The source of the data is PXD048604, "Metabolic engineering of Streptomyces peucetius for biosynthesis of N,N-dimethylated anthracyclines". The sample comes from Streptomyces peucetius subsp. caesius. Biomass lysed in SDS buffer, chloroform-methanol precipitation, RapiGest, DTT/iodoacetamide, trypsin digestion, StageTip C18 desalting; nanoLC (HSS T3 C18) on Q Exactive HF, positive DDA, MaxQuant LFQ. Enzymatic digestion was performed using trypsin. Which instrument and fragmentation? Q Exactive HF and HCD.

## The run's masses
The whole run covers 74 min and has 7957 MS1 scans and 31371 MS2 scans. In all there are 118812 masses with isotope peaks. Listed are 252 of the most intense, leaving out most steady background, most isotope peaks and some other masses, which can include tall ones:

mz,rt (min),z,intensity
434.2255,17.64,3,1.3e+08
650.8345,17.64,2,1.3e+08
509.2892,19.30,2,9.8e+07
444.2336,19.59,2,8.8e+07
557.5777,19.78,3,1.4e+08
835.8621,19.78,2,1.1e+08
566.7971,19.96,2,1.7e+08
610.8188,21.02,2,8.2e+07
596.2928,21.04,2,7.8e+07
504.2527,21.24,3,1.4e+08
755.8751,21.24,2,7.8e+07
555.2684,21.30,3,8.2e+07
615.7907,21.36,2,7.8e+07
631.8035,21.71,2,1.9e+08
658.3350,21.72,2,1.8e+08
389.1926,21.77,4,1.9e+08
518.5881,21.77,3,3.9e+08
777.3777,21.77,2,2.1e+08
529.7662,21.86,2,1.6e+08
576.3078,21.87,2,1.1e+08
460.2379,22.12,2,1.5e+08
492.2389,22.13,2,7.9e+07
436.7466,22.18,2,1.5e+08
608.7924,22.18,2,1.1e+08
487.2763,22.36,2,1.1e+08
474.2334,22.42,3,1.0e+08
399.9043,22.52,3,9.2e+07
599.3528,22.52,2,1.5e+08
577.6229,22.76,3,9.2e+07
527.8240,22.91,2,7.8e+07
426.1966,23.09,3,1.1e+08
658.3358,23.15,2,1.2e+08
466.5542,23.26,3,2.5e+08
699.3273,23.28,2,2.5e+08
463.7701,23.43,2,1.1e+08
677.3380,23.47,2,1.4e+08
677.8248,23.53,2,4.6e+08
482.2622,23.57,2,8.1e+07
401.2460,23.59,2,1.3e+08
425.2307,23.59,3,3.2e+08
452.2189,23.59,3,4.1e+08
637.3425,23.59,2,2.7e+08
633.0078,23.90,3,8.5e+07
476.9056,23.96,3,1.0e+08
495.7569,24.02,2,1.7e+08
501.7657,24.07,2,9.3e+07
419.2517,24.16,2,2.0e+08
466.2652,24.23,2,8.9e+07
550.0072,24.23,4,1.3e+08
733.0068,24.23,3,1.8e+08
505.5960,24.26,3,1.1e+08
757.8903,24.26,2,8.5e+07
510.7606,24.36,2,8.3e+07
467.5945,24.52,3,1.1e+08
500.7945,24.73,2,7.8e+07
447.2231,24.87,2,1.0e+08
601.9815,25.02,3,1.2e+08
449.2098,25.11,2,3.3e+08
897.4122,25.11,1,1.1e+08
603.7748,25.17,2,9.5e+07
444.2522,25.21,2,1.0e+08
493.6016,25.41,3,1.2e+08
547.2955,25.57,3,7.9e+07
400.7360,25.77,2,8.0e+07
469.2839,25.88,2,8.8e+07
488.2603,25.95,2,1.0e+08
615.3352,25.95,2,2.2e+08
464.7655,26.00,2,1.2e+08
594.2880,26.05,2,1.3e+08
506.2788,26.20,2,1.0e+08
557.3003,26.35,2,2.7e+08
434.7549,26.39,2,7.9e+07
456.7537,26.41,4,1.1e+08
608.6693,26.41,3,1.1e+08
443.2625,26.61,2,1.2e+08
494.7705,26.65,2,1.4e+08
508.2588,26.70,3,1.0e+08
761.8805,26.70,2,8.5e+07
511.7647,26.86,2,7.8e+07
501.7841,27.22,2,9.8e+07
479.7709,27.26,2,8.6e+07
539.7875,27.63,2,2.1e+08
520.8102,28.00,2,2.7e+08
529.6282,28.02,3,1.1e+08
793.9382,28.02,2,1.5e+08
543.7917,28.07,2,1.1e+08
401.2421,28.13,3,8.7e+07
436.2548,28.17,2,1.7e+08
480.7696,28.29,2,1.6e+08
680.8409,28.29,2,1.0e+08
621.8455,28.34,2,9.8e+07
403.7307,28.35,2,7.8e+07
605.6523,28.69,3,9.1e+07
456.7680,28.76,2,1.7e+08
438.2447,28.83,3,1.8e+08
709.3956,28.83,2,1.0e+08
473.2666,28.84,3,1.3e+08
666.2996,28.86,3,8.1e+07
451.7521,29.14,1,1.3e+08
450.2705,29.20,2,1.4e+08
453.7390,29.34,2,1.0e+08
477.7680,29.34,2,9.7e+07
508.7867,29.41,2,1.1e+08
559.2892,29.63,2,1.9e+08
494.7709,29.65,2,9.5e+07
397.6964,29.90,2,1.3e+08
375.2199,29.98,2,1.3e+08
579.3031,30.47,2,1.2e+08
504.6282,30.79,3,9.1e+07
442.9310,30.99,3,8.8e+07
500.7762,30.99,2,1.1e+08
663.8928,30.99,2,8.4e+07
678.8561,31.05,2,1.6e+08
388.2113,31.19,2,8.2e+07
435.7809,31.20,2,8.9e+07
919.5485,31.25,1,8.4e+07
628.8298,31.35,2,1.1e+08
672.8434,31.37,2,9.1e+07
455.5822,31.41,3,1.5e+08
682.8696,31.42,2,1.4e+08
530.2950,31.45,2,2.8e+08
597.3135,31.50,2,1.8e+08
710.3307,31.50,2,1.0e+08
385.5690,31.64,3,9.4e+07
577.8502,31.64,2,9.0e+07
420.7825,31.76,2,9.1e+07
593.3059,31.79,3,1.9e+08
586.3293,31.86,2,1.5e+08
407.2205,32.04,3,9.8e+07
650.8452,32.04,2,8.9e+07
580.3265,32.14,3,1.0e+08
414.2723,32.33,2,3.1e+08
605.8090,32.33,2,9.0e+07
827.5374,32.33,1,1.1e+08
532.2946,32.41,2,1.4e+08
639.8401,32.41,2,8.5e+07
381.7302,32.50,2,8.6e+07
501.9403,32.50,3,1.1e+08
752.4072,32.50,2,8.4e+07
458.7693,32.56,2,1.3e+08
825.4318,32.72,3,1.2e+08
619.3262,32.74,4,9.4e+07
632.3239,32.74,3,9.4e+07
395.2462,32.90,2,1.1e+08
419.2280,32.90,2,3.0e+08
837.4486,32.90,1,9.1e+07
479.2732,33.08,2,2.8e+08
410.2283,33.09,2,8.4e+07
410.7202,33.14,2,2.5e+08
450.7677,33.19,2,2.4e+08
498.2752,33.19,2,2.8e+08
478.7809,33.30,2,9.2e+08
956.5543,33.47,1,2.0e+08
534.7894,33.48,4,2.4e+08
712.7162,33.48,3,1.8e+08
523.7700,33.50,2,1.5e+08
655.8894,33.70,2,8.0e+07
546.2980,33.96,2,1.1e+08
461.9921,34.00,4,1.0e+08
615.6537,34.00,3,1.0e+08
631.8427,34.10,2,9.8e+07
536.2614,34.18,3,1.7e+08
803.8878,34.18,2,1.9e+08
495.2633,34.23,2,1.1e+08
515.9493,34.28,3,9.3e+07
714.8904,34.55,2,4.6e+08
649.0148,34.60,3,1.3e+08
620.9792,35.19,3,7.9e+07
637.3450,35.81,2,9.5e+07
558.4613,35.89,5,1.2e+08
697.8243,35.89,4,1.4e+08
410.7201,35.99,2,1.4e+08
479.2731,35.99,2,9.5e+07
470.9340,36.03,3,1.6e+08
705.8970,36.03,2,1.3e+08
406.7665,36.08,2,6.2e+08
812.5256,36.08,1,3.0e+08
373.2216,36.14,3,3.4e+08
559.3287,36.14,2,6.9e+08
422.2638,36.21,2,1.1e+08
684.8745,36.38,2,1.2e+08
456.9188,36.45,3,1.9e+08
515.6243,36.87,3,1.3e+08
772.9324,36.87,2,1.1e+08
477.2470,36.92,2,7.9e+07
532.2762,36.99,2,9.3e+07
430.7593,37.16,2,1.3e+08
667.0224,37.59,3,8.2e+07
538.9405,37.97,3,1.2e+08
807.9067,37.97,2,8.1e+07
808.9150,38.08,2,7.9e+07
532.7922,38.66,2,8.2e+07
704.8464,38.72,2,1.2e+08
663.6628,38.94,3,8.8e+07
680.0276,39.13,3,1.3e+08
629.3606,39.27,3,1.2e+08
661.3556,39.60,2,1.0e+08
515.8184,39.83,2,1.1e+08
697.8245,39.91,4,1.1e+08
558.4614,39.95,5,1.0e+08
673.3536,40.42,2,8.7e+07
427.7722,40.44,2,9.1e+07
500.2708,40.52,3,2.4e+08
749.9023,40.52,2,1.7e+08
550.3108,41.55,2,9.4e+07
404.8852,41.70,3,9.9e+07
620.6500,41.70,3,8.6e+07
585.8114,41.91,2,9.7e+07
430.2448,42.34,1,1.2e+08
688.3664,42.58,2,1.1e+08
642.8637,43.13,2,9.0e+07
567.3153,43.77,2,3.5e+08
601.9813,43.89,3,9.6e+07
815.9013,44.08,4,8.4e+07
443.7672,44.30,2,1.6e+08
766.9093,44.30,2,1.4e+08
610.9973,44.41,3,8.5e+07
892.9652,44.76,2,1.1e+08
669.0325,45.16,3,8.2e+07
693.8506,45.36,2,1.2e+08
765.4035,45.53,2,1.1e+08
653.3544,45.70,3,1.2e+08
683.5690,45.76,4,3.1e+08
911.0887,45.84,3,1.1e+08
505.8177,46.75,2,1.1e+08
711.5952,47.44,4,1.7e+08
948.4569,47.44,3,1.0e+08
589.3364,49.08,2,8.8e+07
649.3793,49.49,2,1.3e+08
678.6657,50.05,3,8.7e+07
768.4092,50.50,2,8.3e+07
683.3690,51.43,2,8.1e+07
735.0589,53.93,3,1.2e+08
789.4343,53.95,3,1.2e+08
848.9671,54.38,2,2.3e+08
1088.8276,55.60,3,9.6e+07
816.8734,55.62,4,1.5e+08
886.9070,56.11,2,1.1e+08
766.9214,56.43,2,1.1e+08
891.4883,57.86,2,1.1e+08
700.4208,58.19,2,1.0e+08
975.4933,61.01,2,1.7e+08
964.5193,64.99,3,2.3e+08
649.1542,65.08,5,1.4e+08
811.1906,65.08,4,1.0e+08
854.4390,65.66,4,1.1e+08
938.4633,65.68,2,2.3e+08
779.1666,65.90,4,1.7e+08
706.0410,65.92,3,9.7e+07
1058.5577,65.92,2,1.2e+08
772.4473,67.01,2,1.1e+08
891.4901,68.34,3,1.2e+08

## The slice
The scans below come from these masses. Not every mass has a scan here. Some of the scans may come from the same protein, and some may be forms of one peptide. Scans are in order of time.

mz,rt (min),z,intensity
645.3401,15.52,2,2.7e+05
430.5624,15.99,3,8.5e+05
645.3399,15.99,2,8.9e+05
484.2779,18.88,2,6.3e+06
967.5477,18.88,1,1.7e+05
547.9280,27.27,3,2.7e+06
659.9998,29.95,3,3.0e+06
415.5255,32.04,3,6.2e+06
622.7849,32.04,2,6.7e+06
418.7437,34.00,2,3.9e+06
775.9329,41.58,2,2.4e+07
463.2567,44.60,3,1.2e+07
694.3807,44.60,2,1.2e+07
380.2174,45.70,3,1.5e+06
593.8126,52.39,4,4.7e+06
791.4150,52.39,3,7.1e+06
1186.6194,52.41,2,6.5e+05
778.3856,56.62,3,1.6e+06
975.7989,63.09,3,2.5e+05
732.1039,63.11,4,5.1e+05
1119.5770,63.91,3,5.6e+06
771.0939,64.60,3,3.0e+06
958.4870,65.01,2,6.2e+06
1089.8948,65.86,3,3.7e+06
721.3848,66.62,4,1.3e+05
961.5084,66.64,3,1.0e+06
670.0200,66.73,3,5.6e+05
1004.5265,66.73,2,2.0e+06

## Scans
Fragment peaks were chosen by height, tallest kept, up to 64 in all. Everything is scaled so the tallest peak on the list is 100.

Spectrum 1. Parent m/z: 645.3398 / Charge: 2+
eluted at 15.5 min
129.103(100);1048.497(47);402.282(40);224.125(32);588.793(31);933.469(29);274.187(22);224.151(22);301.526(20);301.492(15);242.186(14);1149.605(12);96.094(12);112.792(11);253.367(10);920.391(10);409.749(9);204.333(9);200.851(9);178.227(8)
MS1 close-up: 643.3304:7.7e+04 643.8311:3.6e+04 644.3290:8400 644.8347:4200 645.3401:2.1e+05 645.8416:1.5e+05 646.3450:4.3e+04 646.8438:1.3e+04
Interpretation: not identified

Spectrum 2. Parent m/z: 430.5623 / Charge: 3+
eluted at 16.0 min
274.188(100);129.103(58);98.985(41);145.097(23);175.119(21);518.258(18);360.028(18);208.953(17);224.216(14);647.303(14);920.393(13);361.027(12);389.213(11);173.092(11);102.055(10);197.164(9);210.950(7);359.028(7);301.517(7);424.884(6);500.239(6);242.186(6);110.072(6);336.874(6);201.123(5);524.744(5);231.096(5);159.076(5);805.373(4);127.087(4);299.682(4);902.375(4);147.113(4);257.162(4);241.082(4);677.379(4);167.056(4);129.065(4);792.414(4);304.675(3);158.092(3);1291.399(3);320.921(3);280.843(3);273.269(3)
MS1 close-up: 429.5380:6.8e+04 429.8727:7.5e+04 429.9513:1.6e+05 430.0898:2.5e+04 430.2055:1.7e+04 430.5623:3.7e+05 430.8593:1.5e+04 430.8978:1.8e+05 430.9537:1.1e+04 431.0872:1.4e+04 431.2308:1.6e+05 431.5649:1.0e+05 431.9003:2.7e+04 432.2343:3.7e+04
Interpretation: KIKDGTEEDVR (very strong)
Fragment assignments: {"274.19": "y2", "175.12": "y1", "518.26": "y4", "647.30": "y5", "920.39": "y8", "389.21": "y3", "102.06": "imm(E)", "424.88": "prec-NH3+++", "500.24": "y4-H2O", "242.19": "b2", "524.74": "y9++", "231.10": "TE internal", "159.08": "GT internal", "805.37": "y7", "902.38": "y8-H2O", "257.16": "y2-NH3", "158.09": "y1-NH3"}

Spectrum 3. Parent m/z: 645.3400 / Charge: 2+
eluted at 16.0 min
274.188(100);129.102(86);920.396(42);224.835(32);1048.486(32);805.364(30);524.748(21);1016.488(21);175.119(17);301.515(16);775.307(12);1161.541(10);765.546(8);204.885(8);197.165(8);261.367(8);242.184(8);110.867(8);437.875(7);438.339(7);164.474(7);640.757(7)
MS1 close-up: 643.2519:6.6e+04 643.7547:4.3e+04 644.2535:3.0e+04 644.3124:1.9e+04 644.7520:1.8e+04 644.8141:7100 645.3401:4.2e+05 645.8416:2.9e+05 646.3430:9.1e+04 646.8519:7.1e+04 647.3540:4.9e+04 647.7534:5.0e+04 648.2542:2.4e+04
Same neutral mass as scan 2, at another charge and at about the same time. Shared peaks include scan 2's b2, y1, y2, y7, y8 and y9++.
Interpretation: KIKDGTEEDVR (very strong)
Fragment assignments: {"274.19": "y2", "920.40": "y8", "1048.49": "y9", "805.36": "y7", "524.75": "y9++", "1016.49": "b9", "175.12": "y1", "242.18": "b2"}

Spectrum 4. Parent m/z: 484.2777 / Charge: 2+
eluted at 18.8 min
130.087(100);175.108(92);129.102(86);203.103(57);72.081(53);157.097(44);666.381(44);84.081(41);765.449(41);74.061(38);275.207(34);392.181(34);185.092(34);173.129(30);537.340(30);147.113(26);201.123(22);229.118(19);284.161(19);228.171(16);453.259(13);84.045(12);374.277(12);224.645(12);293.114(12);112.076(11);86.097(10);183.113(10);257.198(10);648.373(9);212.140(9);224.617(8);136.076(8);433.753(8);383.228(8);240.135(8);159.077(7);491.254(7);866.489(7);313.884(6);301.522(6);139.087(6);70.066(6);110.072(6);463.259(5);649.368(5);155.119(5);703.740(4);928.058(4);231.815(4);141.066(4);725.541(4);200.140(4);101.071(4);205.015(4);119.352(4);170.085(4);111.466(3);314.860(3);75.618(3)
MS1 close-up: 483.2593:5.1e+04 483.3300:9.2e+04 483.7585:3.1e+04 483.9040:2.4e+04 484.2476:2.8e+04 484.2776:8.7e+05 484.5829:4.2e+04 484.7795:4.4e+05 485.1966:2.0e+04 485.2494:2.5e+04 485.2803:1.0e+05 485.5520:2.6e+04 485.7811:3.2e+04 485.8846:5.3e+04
Interpretation: TTVEYVKK (very strong)
Fragment assignments: {"130.09": "y1-NH3", "175.11": "a2", "129.10": "y1-H2O", "203.10": "b2", "72.08": "imm(V)", "666.38": "y5", "84.08": "imm(K-NH3)", "765.45": "y6", "74.06": "a1", "275.21": "y2", "392.18": "VEY internal", "185.09": "b2-H2O", "173.13": "TV-CO internal", "537.34": "y4", "147.11": "y1", "201.12": "TV internal", "229.12": "VE internal", "284.16": "b3-H2O", "228.17": "VK internal", "84.05": "imm(E-H2O)", "374.28": "y3", "293.11": "EY internal", "183.11": "TV-H2O internal", "257.20": "y2-H2O", "648.37": "y5-H2O", "136.08": "imm(Y)", "433.75": "y7++", "383.23": "y6++", "866.49": "y7"}

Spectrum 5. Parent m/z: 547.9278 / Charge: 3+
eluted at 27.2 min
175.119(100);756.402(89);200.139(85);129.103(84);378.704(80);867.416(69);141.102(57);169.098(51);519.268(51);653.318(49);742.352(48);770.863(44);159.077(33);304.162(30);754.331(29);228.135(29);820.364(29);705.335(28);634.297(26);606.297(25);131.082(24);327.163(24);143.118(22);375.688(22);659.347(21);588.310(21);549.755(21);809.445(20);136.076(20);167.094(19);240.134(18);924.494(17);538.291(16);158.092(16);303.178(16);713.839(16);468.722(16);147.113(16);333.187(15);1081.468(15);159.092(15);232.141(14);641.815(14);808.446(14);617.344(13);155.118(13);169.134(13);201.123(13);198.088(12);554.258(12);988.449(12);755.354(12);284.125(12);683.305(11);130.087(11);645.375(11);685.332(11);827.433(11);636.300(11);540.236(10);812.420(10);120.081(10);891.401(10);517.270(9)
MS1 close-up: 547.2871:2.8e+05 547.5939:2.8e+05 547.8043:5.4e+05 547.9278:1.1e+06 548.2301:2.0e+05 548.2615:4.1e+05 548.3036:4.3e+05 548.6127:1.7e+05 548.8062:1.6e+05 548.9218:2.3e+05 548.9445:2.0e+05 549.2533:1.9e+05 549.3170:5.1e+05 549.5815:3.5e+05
Interpretation: TGGGSALSMQYREER (very strong)
Fragment assignments: {"175.12": "y1", "742.35": "y13++", "770.86": "y14++", "159.08": "b2", "304.16": "y2", "705.34": "y12-NH3++", "606.30": "y9++", "131.08": "a2", "549.76": "y8++", "136.08": "imm(Y)", "158.09": "y1-NH3", "713.84": "y12++", "1081.47": "y8-NH3", "641.82": "y10++", "198.09": "b3-H2O", "685.33": "y11++"}
Looks chimeric with: LMRHDPADADWTGR (3+), giving y2 232.14, y3 333.19, y4 519.27, b4 538.29, y5 634.30, b5 653.32, y7 820.36, y8 891.40, y9 988.45

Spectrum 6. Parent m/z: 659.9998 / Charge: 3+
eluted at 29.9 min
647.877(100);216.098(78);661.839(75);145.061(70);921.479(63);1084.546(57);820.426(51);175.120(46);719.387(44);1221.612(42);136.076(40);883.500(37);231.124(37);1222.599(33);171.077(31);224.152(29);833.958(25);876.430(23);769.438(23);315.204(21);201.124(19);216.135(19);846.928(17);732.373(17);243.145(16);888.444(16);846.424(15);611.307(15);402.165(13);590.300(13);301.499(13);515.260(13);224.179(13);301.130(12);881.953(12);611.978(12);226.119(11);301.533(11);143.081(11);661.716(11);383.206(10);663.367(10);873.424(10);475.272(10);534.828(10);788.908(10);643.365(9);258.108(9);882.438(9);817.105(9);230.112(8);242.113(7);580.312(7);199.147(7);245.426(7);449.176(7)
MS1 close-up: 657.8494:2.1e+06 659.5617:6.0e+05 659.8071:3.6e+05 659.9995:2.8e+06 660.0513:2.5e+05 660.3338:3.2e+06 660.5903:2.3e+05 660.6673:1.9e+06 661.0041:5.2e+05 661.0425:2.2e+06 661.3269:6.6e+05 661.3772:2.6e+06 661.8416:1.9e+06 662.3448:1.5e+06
Interpretation: SGAADINKHYTTGPNYLR (very strong)
Fragment assignments: {"216.10": "b3", "145.06": "b2", "921.48": "y8", "1084.55": "y9", "820.43": "y7", "175.12": "y1", "719.39": "y6", "1221.61": "y10", "136.08": "imm(Y)", "876.43": "b9-H2O", "846.93": "y14++ isotope", "732.37": "y12++", "243.15": "NK internal", "846.42": "y14++", "611.31": "y10++", "402.17": "b5", "301.13": "HY internal", "881.95": "y15++", "611.98": "y16+++", "143.08": "AA internal", "873.42": "y15-NH3++", "788.91": "y13++", "258.11": "AAD internal"}

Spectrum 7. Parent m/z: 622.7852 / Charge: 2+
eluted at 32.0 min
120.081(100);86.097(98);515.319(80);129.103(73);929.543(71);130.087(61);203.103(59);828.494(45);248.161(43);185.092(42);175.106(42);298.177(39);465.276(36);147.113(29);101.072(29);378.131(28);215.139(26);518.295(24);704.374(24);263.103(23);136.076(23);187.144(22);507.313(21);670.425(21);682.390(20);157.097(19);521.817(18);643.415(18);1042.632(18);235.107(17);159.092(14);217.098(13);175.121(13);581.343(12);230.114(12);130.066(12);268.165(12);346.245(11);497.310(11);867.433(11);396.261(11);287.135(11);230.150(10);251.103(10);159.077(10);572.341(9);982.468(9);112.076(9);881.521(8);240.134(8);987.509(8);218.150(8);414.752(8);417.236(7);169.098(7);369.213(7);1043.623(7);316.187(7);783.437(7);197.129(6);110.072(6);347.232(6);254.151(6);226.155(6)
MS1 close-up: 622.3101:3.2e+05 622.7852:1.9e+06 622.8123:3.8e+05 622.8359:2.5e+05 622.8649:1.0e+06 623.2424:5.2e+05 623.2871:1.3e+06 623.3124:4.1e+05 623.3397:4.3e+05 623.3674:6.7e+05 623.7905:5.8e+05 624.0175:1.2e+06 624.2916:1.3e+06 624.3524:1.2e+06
Interpretation: FDDYWGDKAK (very strong)
Fragment assignments: {"120.08": "imm(F)", "129.10": "y1-H2O", "130.09": "y1-NH3", "147.11": "y1", "378.13": "b3", "518.30": "y5", "704.37": "y6", "263.10": "b2", "136.08": "imm(Y)", "235.11": "a2", "159.09": "imm(W)", "346.25": "y3", "867.43": "y7", "982.47": "y8", "218.15": "y2"}

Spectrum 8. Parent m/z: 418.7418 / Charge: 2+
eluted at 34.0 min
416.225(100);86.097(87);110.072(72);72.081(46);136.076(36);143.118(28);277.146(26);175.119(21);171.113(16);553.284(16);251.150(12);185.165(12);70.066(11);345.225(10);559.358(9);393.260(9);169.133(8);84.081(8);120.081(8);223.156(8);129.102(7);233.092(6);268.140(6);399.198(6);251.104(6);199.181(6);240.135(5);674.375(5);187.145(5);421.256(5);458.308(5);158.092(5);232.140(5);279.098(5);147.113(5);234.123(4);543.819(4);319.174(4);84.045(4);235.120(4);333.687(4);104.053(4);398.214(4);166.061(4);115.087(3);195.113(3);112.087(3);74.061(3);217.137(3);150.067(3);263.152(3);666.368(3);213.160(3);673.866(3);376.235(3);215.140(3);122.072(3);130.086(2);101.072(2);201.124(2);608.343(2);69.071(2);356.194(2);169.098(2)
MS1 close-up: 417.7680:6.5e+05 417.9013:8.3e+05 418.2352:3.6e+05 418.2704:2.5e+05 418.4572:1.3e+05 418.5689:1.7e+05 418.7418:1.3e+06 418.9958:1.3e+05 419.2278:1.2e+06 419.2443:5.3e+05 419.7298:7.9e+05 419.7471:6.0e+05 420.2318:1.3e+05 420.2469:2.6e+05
Interpretation: GLLHPSGR (very strong)
Fragment assignments: {"416.23": "y4", "86.10": "imm(L/I)", "110.07": "imm(H)", "143.12": "a2", "277.15": "y5++", "175.12": "y1", "171.11": "b2", "553.28": "y5", "251.15": "LH internal", "70.07": "imm(P)", "393.26": "a4", "223.16": "LH-CO internal", "268.14": "y5-H2O++", "399.20": "y4-NH3", "421.26": "b4", "158.09": "y1-NH3", "232.14": "y2", "319.17": "y3", "235.12": "HP internal", "333.69": "y6++", "398.21": "y4-H2O", "112.09": "imm(R-NH3)", "666.37": "y6"}

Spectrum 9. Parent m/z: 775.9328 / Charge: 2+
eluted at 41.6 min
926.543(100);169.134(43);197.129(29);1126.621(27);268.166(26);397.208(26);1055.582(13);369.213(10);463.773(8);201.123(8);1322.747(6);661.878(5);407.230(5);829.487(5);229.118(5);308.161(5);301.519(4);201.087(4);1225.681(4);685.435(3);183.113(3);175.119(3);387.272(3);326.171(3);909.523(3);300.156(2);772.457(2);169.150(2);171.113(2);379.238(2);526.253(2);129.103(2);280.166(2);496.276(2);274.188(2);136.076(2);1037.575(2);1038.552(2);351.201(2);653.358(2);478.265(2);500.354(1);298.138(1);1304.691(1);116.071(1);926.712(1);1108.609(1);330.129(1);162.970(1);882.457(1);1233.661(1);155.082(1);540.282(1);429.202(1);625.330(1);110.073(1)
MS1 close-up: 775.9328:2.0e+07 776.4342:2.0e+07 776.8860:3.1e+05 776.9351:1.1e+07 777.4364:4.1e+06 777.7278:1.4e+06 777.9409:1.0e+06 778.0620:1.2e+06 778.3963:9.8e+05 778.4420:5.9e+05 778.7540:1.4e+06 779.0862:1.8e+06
Interpretation: EVPVAEPGSGQILVR (very strong)
Fragment assignments: {"926.54": "y9", "169.13": "VP-CO internal", "197.13": "VP internal", "1126.62": "y11", "268.17": "PVA internal", "397.21": "PVAE internal", "1055.58": "y10", "463.77": "y9++", "201.12": "a2", "1322.75": "y13", "661.88": "y13++", "407.23": "b4-H2O", "829.49": "y8", "229.12": "b2", "308.16": "b3-H2O", "201.09": "AE internal", "1225.68": "y12", "685.44": "y6", "175.12": "y1", "387.27": "y3", "326.17": "b3", "909.52": "y9-NH3", "300.16": "VAE internal", "772.46": "y7", "171.11": "VA internal", "496.28": "b5", "274.19": "y2", "1037.58": "y10-H2O", "1038.55": "y10-NH3", "653.36": "y13-NH3++", "478.27": "b5-H2O", "500.35": "y4", "298.14": "AEP internal", "1108.61": "y11-H2O", "155.08": "PG internal"}

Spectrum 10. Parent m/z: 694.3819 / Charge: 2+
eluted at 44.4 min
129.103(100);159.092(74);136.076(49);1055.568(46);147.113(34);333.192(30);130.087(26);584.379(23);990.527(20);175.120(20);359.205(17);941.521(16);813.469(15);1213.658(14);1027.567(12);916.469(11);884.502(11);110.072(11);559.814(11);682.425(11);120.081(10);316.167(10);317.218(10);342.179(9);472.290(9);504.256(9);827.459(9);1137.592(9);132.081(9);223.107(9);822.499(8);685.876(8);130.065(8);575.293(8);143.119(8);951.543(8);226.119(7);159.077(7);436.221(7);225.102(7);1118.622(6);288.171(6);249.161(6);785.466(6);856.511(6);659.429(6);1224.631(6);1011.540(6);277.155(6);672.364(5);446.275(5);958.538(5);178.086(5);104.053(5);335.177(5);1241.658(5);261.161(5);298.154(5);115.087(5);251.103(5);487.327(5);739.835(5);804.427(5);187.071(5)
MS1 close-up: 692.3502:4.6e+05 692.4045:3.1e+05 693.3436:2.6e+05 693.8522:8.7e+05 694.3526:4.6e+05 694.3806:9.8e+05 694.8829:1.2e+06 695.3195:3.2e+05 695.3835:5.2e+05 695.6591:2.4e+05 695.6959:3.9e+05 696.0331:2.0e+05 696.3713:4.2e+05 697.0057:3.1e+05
Interpretation: TTRIPLMAGNWK (very strong)
Fragment assignments: {"129.10": "y1-H2O", "159.09": "imm(W)", "1055.57": "b10", "147.11": "y1", "333.19": "y2", "130.09": "y1-NH3", "359.21": "b3", "941.52": "b9", "813.47": "b7", "1213.66": "a11", "1027.57": "a10", "916.47": "y8", "884.50": "b8", "682.43": "b6", "316.17": "y2-NH3", "342.18": "b3-NH3", "472.29": "b4", "504.26": "y4", "575.29": "y5", "785.47": "a7", "856.51": "a8", "1224.63": "b11-NH3", "104.05": "imm(M)", "1241.66": "b11"}

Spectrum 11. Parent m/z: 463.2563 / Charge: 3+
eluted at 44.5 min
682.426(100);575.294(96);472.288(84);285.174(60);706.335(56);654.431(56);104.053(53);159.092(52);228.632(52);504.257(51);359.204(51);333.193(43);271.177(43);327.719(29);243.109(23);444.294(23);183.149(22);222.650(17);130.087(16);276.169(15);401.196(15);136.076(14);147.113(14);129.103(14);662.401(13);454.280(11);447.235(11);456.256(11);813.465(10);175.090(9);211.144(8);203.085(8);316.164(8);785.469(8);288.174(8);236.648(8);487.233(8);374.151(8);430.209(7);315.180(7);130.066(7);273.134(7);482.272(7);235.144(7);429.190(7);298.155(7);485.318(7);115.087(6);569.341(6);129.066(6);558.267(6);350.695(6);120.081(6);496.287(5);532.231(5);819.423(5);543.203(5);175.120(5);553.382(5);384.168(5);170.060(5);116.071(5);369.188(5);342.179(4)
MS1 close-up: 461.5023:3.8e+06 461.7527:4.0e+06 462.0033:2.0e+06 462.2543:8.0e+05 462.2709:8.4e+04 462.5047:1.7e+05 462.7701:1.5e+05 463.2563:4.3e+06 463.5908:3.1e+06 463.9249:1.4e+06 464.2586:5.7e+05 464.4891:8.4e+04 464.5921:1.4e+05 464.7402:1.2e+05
The same neutral mass as scan 10, in a different charge state and at about the same time. Recurring here: that scan's b3, b4, b6, b7, y1, y2, y4 and y5.
Interpretation: TTRIPLMAGNWK (very strong)
Fragment assignments: {"682.43": "b6", "575.29": "y5", "472.29": "b4", "285.17": "b5++", "706.34": "y6", "654.43": "a6", "104.05": "imm(M)", "159.09": "imm(W)", "504.26": "y4", "359.20": "b3", "333.19": "y2", "243.11": "AGN internal", "444.29": "a4", "183.15": "IP-CO internal", "130.09": "y1-NH3", "276.17": "b5-H2O++", "147.11": "y1", "129.10": "y1-H2O", "454.28": "b4-H2O", "447.24": "y3", "813.47": "b7", "175.09": "MA-CO internal", "211.14": "IP internal", "203.09": "MA internal", "316.16": "y2-NH3", "785.47": "a7", "236.65": "b4++", "487.23": "y4-NH3", "374.15": "MAGN internal", "430.21": "y3-NH3", "315.18": "y2-H2O", "429.19": "AGNW internal", "569.34": "b5", "129.07": "AG internal", "558.27": "y5-NH3", "819.42": "y7", "342.18": "b3-NH3"}

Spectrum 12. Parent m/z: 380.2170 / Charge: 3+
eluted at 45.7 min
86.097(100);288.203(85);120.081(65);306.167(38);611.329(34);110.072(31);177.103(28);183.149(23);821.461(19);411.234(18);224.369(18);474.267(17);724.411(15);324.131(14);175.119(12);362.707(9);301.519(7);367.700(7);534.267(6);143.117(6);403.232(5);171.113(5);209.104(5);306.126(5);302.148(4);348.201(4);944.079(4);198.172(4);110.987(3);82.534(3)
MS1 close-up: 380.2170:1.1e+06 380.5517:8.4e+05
Interpretation: LGFPLHADLR (very strong)
Fragment assignments: {"86.10": "imm(L/I)", "288.20": "y2", "120.08": "imm(F)", "306.17": "y5++", "611.33": "y5", "110.07": "imm(H)", "821.46": "y7", "411.23": "y7++", "474.27": "y4", "724.41": "y6", "324.13": "HAD internal", "175.12": "y1", "362.71": "y6++", "534.27": "PLHAD internal", "143.12": "a2", "403.23": "y3", "171.11": "b2", "209.10": "HA internal", "302.15": "GFP internal", "348.20": "PLH internal"}

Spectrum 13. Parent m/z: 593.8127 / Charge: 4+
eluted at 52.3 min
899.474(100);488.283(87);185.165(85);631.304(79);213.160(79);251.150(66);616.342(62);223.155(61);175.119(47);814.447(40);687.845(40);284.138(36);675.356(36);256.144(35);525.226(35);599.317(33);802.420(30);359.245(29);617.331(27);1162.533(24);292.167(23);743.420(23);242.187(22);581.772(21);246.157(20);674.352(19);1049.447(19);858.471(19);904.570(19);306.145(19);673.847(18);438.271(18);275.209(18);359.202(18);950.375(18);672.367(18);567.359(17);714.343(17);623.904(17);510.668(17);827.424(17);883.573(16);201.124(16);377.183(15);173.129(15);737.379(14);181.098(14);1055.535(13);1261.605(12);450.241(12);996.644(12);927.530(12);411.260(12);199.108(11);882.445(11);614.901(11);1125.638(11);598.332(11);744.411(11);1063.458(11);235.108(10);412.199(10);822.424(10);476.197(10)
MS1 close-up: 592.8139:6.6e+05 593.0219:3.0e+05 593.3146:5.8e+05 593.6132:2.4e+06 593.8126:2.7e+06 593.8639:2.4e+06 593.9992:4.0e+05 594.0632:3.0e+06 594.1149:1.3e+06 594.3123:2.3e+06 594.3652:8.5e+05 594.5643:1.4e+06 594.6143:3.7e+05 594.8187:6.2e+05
Interpretation: IVVTEMEHHANLVPWQELAR (very strong)
Fragment assignments: {"899.47": "y7", "488.28": "y4", "185.17": "a2", "631.30": "b11++", "213.16": "b2", "616.34": "y5", "175.12": "y1", "687.85": "b12++", "284.14": "PW internal", "256.14": "PW-CO internal", "599.32": "y5-NH3", "802.42": "y6", "246.16": "y2", "201.12": "VT internal", "173.13": "VT-CO internal", "737.38": "b13++", "1055.54": "b18-NH3++", "1261.61": "b11", "450.24": "y7++", "882.45": "y7-NH3", "598.33": "y5-H2O", "412.20": "PWQ internal"}
Looks chimeric with: VDRDEVLLDIGYKTEGVIPSR (4+), giving y3 359.20, b6 714.34, b7 827.42, y8 858.47

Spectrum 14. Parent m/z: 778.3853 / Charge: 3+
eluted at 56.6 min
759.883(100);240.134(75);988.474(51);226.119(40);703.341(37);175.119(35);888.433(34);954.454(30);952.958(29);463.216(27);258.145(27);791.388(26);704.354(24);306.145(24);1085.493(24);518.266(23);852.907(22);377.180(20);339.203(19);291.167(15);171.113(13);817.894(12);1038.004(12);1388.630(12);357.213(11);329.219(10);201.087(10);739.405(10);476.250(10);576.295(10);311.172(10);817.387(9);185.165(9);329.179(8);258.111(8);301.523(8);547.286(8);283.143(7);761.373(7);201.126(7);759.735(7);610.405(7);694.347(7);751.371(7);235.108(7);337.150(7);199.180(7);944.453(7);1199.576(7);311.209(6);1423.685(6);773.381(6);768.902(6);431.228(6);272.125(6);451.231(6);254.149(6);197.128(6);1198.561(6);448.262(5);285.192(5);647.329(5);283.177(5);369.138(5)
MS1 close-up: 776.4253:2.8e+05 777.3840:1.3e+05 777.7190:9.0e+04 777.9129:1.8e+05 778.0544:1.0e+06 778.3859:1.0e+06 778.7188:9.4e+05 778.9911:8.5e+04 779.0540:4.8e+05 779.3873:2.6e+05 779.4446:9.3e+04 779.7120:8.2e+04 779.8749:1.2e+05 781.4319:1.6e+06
Interpretation: GSLVAEAADLPSADELGREFER isolated at M+1 (very strong)
Fragment assignments: {"759.88": "y13++", "240.13": "b3-H2O", "988.47": "y18++", "226.12": "y3++", "703.34": "y12++", "175.12": "y1", "888.43": "y16++", "952.96": "y17++", "258.15": "b3", "518.27": "y8++", "852.91": "y15++", "339.20": "b4-H2O", "171.11": "VA internal", "1038.00": "y19++", "357.21": "b4", "329.22": "a4", "201.09": "AE internal", "258.11": "AAD internal", "201.13": "SL internal", "751.37": "y13-NH3++", "272.13": "AEA internal", "451.23": "y3"}

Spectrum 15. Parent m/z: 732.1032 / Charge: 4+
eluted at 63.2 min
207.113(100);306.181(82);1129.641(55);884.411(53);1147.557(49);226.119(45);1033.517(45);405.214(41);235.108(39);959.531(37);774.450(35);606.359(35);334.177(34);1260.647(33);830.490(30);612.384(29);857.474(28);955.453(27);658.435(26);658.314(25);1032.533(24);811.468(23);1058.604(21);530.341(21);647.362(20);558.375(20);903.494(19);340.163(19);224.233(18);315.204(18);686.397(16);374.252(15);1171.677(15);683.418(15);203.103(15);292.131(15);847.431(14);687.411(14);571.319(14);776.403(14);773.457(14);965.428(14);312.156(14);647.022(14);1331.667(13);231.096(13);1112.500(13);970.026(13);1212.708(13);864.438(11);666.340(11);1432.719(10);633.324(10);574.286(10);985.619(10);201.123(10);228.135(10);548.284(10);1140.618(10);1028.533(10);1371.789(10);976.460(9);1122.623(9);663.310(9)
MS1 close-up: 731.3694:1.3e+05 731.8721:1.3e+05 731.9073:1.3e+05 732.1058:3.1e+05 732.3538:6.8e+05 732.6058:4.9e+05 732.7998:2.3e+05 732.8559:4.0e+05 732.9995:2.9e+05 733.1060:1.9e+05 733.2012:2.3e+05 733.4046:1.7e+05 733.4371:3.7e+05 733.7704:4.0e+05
Interpretation: AYLEAEGHADAAFFTALDEESEALAKR (strong)
Fragment assignments: {"207.11": "a2", "1147.56": "y10", "235.11": "b2", "774.45": "y7", "1260.65": "y11", "1032.53": "y9", "558.38": "y5", "903.49": "y8", "374.25": "y3", "687.41": "y6", "1331.67": "y12", "666.34": "y12++", "1432.72": "y13", "574.29": "y10++"}

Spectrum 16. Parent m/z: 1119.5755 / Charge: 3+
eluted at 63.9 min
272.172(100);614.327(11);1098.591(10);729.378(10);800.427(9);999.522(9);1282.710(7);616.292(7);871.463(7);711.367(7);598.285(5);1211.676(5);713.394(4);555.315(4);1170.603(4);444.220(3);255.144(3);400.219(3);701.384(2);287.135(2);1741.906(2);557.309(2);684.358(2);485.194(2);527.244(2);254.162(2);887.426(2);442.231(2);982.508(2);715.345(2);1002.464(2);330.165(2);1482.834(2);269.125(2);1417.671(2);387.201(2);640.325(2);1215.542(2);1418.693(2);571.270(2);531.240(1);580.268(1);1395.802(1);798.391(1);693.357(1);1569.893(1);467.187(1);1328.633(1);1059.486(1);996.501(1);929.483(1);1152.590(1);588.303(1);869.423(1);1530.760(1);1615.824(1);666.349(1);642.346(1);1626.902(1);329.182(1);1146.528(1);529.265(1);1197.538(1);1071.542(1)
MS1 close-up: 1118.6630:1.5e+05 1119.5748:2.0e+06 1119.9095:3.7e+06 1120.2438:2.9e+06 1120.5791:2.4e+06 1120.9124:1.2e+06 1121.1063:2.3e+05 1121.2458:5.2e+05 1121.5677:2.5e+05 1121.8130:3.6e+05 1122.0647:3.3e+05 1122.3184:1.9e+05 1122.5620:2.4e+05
Interpretation: not identified

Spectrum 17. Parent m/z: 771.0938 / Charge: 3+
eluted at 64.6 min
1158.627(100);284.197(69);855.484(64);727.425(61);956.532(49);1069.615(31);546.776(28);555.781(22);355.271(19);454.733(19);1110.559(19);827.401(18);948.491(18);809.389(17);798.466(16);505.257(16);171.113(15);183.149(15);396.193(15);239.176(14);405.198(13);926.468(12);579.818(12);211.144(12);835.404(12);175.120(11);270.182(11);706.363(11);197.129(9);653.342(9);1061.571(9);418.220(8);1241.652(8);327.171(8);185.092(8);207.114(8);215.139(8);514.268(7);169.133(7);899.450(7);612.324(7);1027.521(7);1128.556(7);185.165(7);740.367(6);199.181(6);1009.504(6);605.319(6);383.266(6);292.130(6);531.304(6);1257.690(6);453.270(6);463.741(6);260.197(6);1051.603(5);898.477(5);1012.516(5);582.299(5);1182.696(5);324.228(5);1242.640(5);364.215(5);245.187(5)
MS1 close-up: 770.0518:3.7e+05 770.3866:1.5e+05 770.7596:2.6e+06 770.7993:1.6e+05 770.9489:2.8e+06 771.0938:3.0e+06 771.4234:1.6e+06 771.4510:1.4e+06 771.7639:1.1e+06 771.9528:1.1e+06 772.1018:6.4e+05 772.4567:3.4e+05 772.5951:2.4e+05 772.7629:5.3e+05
Interpretation: RPDAAAASSVTTLLTGAPVLGWR isolated at M+1 (very strong)
Fragment assignments: {"855.48": "y8", "727.43": "y6", "956.53": "y9", "1069.62": "y10", "555.78": "b12-H2O++", "454.73": "b10-H2O++", "1110.56": "b12-H2O", "827.40": "b9", "809.39": "b9-H2O", "798.47": "y7", "505.26": "b11-H2O++", "171.11": "LG internal", "405.20": "b9-H2O++", "926.47": "b10", "175.12": "y1", "270.18": "VLG internal", "197.13": "PV internal", "653.34": "b7", "418.22": "y3", "1241.65": "b13", "327.17": "b7++", "215.14": "TL internal", "514.27": "b11++", "169.13": "PV-CO internal", "612.32": "b13-H2O++", "1027.52": "b11", "1128.56": "b12", "740.37": "b8", "1009.50": "b11-H2O", "531.30": "y4", "463.74": "b10++", "1051.60": "y10-H2O", "898.48": "a10", "582.30": "b6", "1182.70": "y11", "364.22": "y6++"}

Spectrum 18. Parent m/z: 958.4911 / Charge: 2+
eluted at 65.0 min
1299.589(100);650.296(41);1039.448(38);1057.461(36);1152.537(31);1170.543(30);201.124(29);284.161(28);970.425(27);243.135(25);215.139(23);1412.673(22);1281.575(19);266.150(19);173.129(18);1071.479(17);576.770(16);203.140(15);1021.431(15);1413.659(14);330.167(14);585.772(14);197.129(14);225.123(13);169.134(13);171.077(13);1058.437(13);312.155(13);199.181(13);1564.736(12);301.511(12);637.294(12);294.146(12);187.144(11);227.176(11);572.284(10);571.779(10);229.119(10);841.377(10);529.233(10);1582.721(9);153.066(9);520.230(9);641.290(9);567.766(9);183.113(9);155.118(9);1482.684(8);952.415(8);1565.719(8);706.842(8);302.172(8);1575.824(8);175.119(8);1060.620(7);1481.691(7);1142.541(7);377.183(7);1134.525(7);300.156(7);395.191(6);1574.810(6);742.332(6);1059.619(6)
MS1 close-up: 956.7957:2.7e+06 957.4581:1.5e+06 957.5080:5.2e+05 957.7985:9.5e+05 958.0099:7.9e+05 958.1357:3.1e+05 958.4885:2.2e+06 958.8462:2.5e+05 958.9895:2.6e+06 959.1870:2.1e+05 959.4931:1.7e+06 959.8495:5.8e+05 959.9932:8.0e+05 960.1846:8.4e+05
Interpretation: EVAEAHGFESIELSTLLA (very strong)
Fragment assignments: {"1299.59": "b12", "650.30": "b12++", "1039.45": "b10-H2O", "1057.46": "b10", "1152.54": "b11-H2O", "1170.54": "b11", "201.12": "a2", "284.16": "LST-H2O internal", "970.43": "b9", "243.14": "IE internal", "215.14": "TL internal", "1412.67": "b13", "1281.58": "b12-H2O", "576.77": "b11-H2O++", "203.14": "y2", "330.17": "ESI internal", "585.77": "b11++", "197.13": "TL-H2O internal", "225.12": "IE-H2O internal", "312.16": "ESI-H2O internal", "199.18": "LL-CO internal", "637.29": "b6", "187.14": "TL-CO internal", "227.18": "LL internal", "229.12": "b2", "841.38": "b8", "529.23": "b10++", "520.23": "b10-H2O++", "641.29": "b12-H2O++", "1482.68": "b14-H2O isotope", "952.42": "b9-H2O", "706.84": "b13++", "302.17": "LST internal", "1481.69": "b14-H2O", "300.16": "b3"}

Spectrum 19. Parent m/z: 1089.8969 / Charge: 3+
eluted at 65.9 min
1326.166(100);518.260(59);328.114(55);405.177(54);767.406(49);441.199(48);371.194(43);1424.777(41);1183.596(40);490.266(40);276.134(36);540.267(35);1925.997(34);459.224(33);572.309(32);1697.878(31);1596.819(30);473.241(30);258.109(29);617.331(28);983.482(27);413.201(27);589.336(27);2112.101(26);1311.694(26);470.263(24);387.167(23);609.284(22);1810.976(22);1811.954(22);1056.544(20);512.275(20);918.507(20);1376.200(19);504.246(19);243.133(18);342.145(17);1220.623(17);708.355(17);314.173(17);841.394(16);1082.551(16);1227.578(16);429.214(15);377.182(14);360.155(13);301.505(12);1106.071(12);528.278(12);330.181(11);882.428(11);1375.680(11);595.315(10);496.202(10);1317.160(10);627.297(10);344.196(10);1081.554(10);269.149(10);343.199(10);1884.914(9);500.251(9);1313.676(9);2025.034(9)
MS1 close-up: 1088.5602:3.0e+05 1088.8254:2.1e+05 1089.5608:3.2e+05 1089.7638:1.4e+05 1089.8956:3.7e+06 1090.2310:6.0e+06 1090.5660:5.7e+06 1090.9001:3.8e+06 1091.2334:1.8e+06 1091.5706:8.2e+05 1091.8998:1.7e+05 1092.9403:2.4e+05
Interpretation: FGAELVPDDIVSVDLTGDIKTVTDTAGTVYR (very strong)
Fragment assignments: {"1326.17": "y25++", "518.26": "b5", "328.11": "PDD internal", "405.18": "b4", "767.41": "y7", "441.20": "PDDI internal", "371.19": "GAEL internal", "1424.78": "y13", "1183.60": "y11", "490.27": "a5", "276.13": "b3", "540.27": "PDDIV internal", "1926.00": "y18", "1697.88": "y16", "1596.82": "y15", "258.11": "GAE internal", "617.33": "b6", "983.48": "y9", "589.34": "a6", "2112.10": "y20", "1311.69": "y12", "387.17": "b4-H2O", "1810.98": "y17", "1056.54": "y20++", "243.13": "EL internal", "314.17": "AEL internal", "1082.55": "y10", "377.18": "a4", "1106.07": "y21++", "882.43": "y8", "595.32": "y5", "1317.16": "y25-H2O++", "627.30": "PDDIVS internal", "500.25": "b5-H2O", "2025.03": "y19"}

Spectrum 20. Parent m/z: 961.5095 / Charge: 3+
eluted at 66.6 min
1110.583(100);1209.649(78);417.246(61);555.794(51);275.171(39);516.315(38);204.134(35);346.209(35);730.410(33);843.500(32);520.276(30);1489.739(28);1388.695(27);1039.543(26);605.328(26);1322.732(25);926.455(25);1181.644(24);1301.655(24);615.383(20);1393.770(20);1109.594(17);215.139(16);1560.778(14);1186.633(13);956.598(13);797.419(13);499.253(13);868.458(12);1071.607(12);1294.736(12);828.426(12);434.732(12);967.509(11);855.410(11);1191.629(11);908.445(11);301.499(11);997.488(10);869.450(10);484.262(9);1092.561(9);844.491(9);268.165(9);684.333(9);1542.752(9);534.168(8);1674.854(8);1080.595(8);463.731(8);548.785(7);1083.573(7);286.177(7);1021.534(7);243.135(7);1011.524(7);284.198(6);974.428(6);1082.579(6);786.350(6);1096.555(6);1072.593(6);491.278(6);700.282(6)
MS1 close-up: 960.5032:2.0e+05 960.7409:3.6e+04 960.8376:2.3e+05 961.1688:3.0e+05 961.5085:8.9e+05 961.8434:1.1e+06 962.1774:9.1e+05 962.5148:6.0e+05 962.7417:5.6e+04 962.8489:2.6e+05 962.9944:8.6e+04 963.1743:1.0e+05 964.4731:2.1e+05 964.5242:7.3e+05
Interpretation: ELPTREEALAVLATSDDDLLDVVAAAGK (very strong)
Fragment assignments: {"1110.58": "b10", "1209.65": "b11", "417.25": "y5", "555.79": "b10++", "275.17": "y3", "516.32": "y6", "204.13": "y2", "346.21": "y4", "730.41": "y8", "843.50": "y9", "520.28": "b9++", "1489.74": "y15", "1388.70": "y14", "1039.54": "b9", "605.33": "b11++", "1322.73": "b12", "926.46": "b8", "1301.66": "y13", "615.38": "y7", "1393.77": "b13", "215.14": "a2", "1560.78": "y16", "1186.63": "y12", "1071.61": "y11", "1294.74": "a12", "828.43": "y17-H2O++", "1191.63": "b11-H2O", "908.45": "b8-H2O", "1092.56": "b10-H2O", "268.17": "LAT-H2O internal", "684.33": "PTREEA internal", "463.73": "b8++", "286.18": "LAT internal", "1021.53": "b9-H2O", "243.14": "b2", "284.20": "LAV internal", "1082.58": "a10"}

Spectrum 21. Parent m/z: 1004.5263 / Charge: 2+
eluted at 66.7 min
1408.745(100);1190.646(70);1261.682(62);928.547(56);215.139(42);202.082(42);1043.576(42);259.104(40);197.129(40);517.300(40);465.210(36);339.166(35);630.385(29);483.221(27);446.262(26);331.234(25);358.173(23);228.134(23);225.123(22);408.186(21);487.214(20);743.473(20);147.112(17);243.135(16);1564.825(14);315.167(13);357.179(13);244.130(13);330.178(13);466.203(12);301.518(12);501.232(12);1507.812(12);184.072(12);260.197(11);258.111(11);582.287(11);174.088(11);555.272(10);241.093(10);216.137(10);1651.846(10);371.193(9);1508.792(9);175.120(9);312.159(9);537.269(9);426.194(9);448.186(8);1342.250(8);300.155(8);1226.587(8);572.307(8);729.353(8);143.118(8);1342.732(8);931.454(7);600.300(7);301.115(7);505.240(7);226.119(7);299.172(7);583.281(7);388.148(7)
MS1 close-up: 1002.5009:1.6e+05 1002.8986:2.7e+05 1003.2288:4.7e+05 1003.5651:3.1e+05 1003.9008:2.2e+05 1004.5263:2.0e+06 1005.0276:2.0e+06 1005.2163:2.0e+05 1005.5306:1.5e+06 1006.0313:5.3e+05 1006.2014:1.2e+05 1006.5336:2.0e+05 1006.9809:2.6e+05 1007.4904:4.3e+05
Interpretation: EINSGVFAFDGQLLADALK (very strong)
Fragment assignments: {"1408.75": "y13", "1190.65": "y11", "1261.68": "y12", "928.55": "y9", "215.14": "a2", "202.08": "NS internal", "1043.58": "y10", "259.10": "NSG internal", "517.30": "y5", "339.17": "b3-H2O", "630.39": "y6", "483.22": "b5-H2O", "446.26": "y4", "331.23": "y3", "358.17": "NSGV internal", "228.13": "IN internal", "225.12": "b2-H2O", "743.47": "y7", "147.11": "y1", "243.14": "b2", "1564.83": "y15", "315.17": "INS internal", "357.18": "b3", "244.13": "SGV internal", "501.23": "b5", "1507.81": "y14", "184.07": "NS-H2O internal", "260.20": "y2", "258.11": "ADA internal", "582.29": "b6-H2O", "174.09": "NS-CO internal", "241.09": "NSG-H2O internal", "1651.85": "y16", "371.19": "LADA internal", "426.19": "b4-H2O", "448.19": "FDGQ internal", "300.16": "LAD internal", "572.31": "a6", "729.35": "b7-H2O", "600.30": "b6", "301.12": "DGQ internal", "226.12": "SGV-H2O internal", "299.17": "GQL internal", "583.28": "b6-NH3"}

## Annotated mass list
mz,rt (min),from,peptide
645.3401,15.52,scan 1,unknown
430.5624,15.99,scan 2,KIKDGTEEDVR
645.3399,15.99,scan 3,KIKDGTEEDVR
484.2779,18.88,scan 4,TTVEYVKK
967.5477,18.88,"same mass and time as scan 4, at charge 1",TTVEYVKK
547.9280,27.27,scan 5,TGGGSALSMQYREER
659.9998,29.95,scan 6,SGAADINKHYTTGPNYLR
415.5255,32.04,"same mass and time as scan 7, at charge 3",FDDYWGDKAK
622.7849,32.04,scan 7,FDDYWGDKAK
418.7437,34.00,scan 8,GLLHPSGR
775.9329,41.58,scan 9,EVPVAEPGSGQILVR
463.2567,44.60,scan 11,TTRIPLMAGNWK
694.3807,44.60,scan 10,TTRIPLMAGNWK
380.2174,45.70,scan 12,LGFPLHADLR
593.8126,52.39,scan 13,IVVTEMEHHANLVPWQELAR
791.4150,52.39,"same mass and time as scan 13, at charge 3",IVVTEMEHHANLVPWQELAR
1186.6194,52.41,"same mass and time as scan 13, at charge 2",IVVTEMEHHANLVPWQELAR
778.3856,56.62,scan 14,GSLVAEAADLPSADELGREFER isolated at M+1
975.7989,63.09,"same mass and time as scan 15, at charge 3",AYLEAEGHADAAFFTALDEESEALAKR
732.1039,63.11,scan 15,AYLEAEGHADAAFFTALDEESEALAKR
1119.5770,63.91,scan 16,unknown
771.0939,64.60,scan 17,RPDAAAASSVTTLLTGAPVLGWR isolated at M+1
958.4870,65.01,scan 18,EVAEAHGFESIELSTLLA
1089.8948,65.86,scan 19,FGAELVPDDIVSVDLTGDIKTVTDTAGTVYR
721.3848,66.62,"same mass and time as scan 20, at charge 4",ELPTREEALAVLATSDDDLLDVVAAAGK
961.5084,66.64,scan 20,ELPTREEALAVLATSDDDLLDVVAAAGK
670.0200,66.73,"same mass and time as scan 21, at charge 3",EINSGVFAFDGQLLADALK
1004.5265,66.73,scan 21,EINSGVFAFDGQLLADALK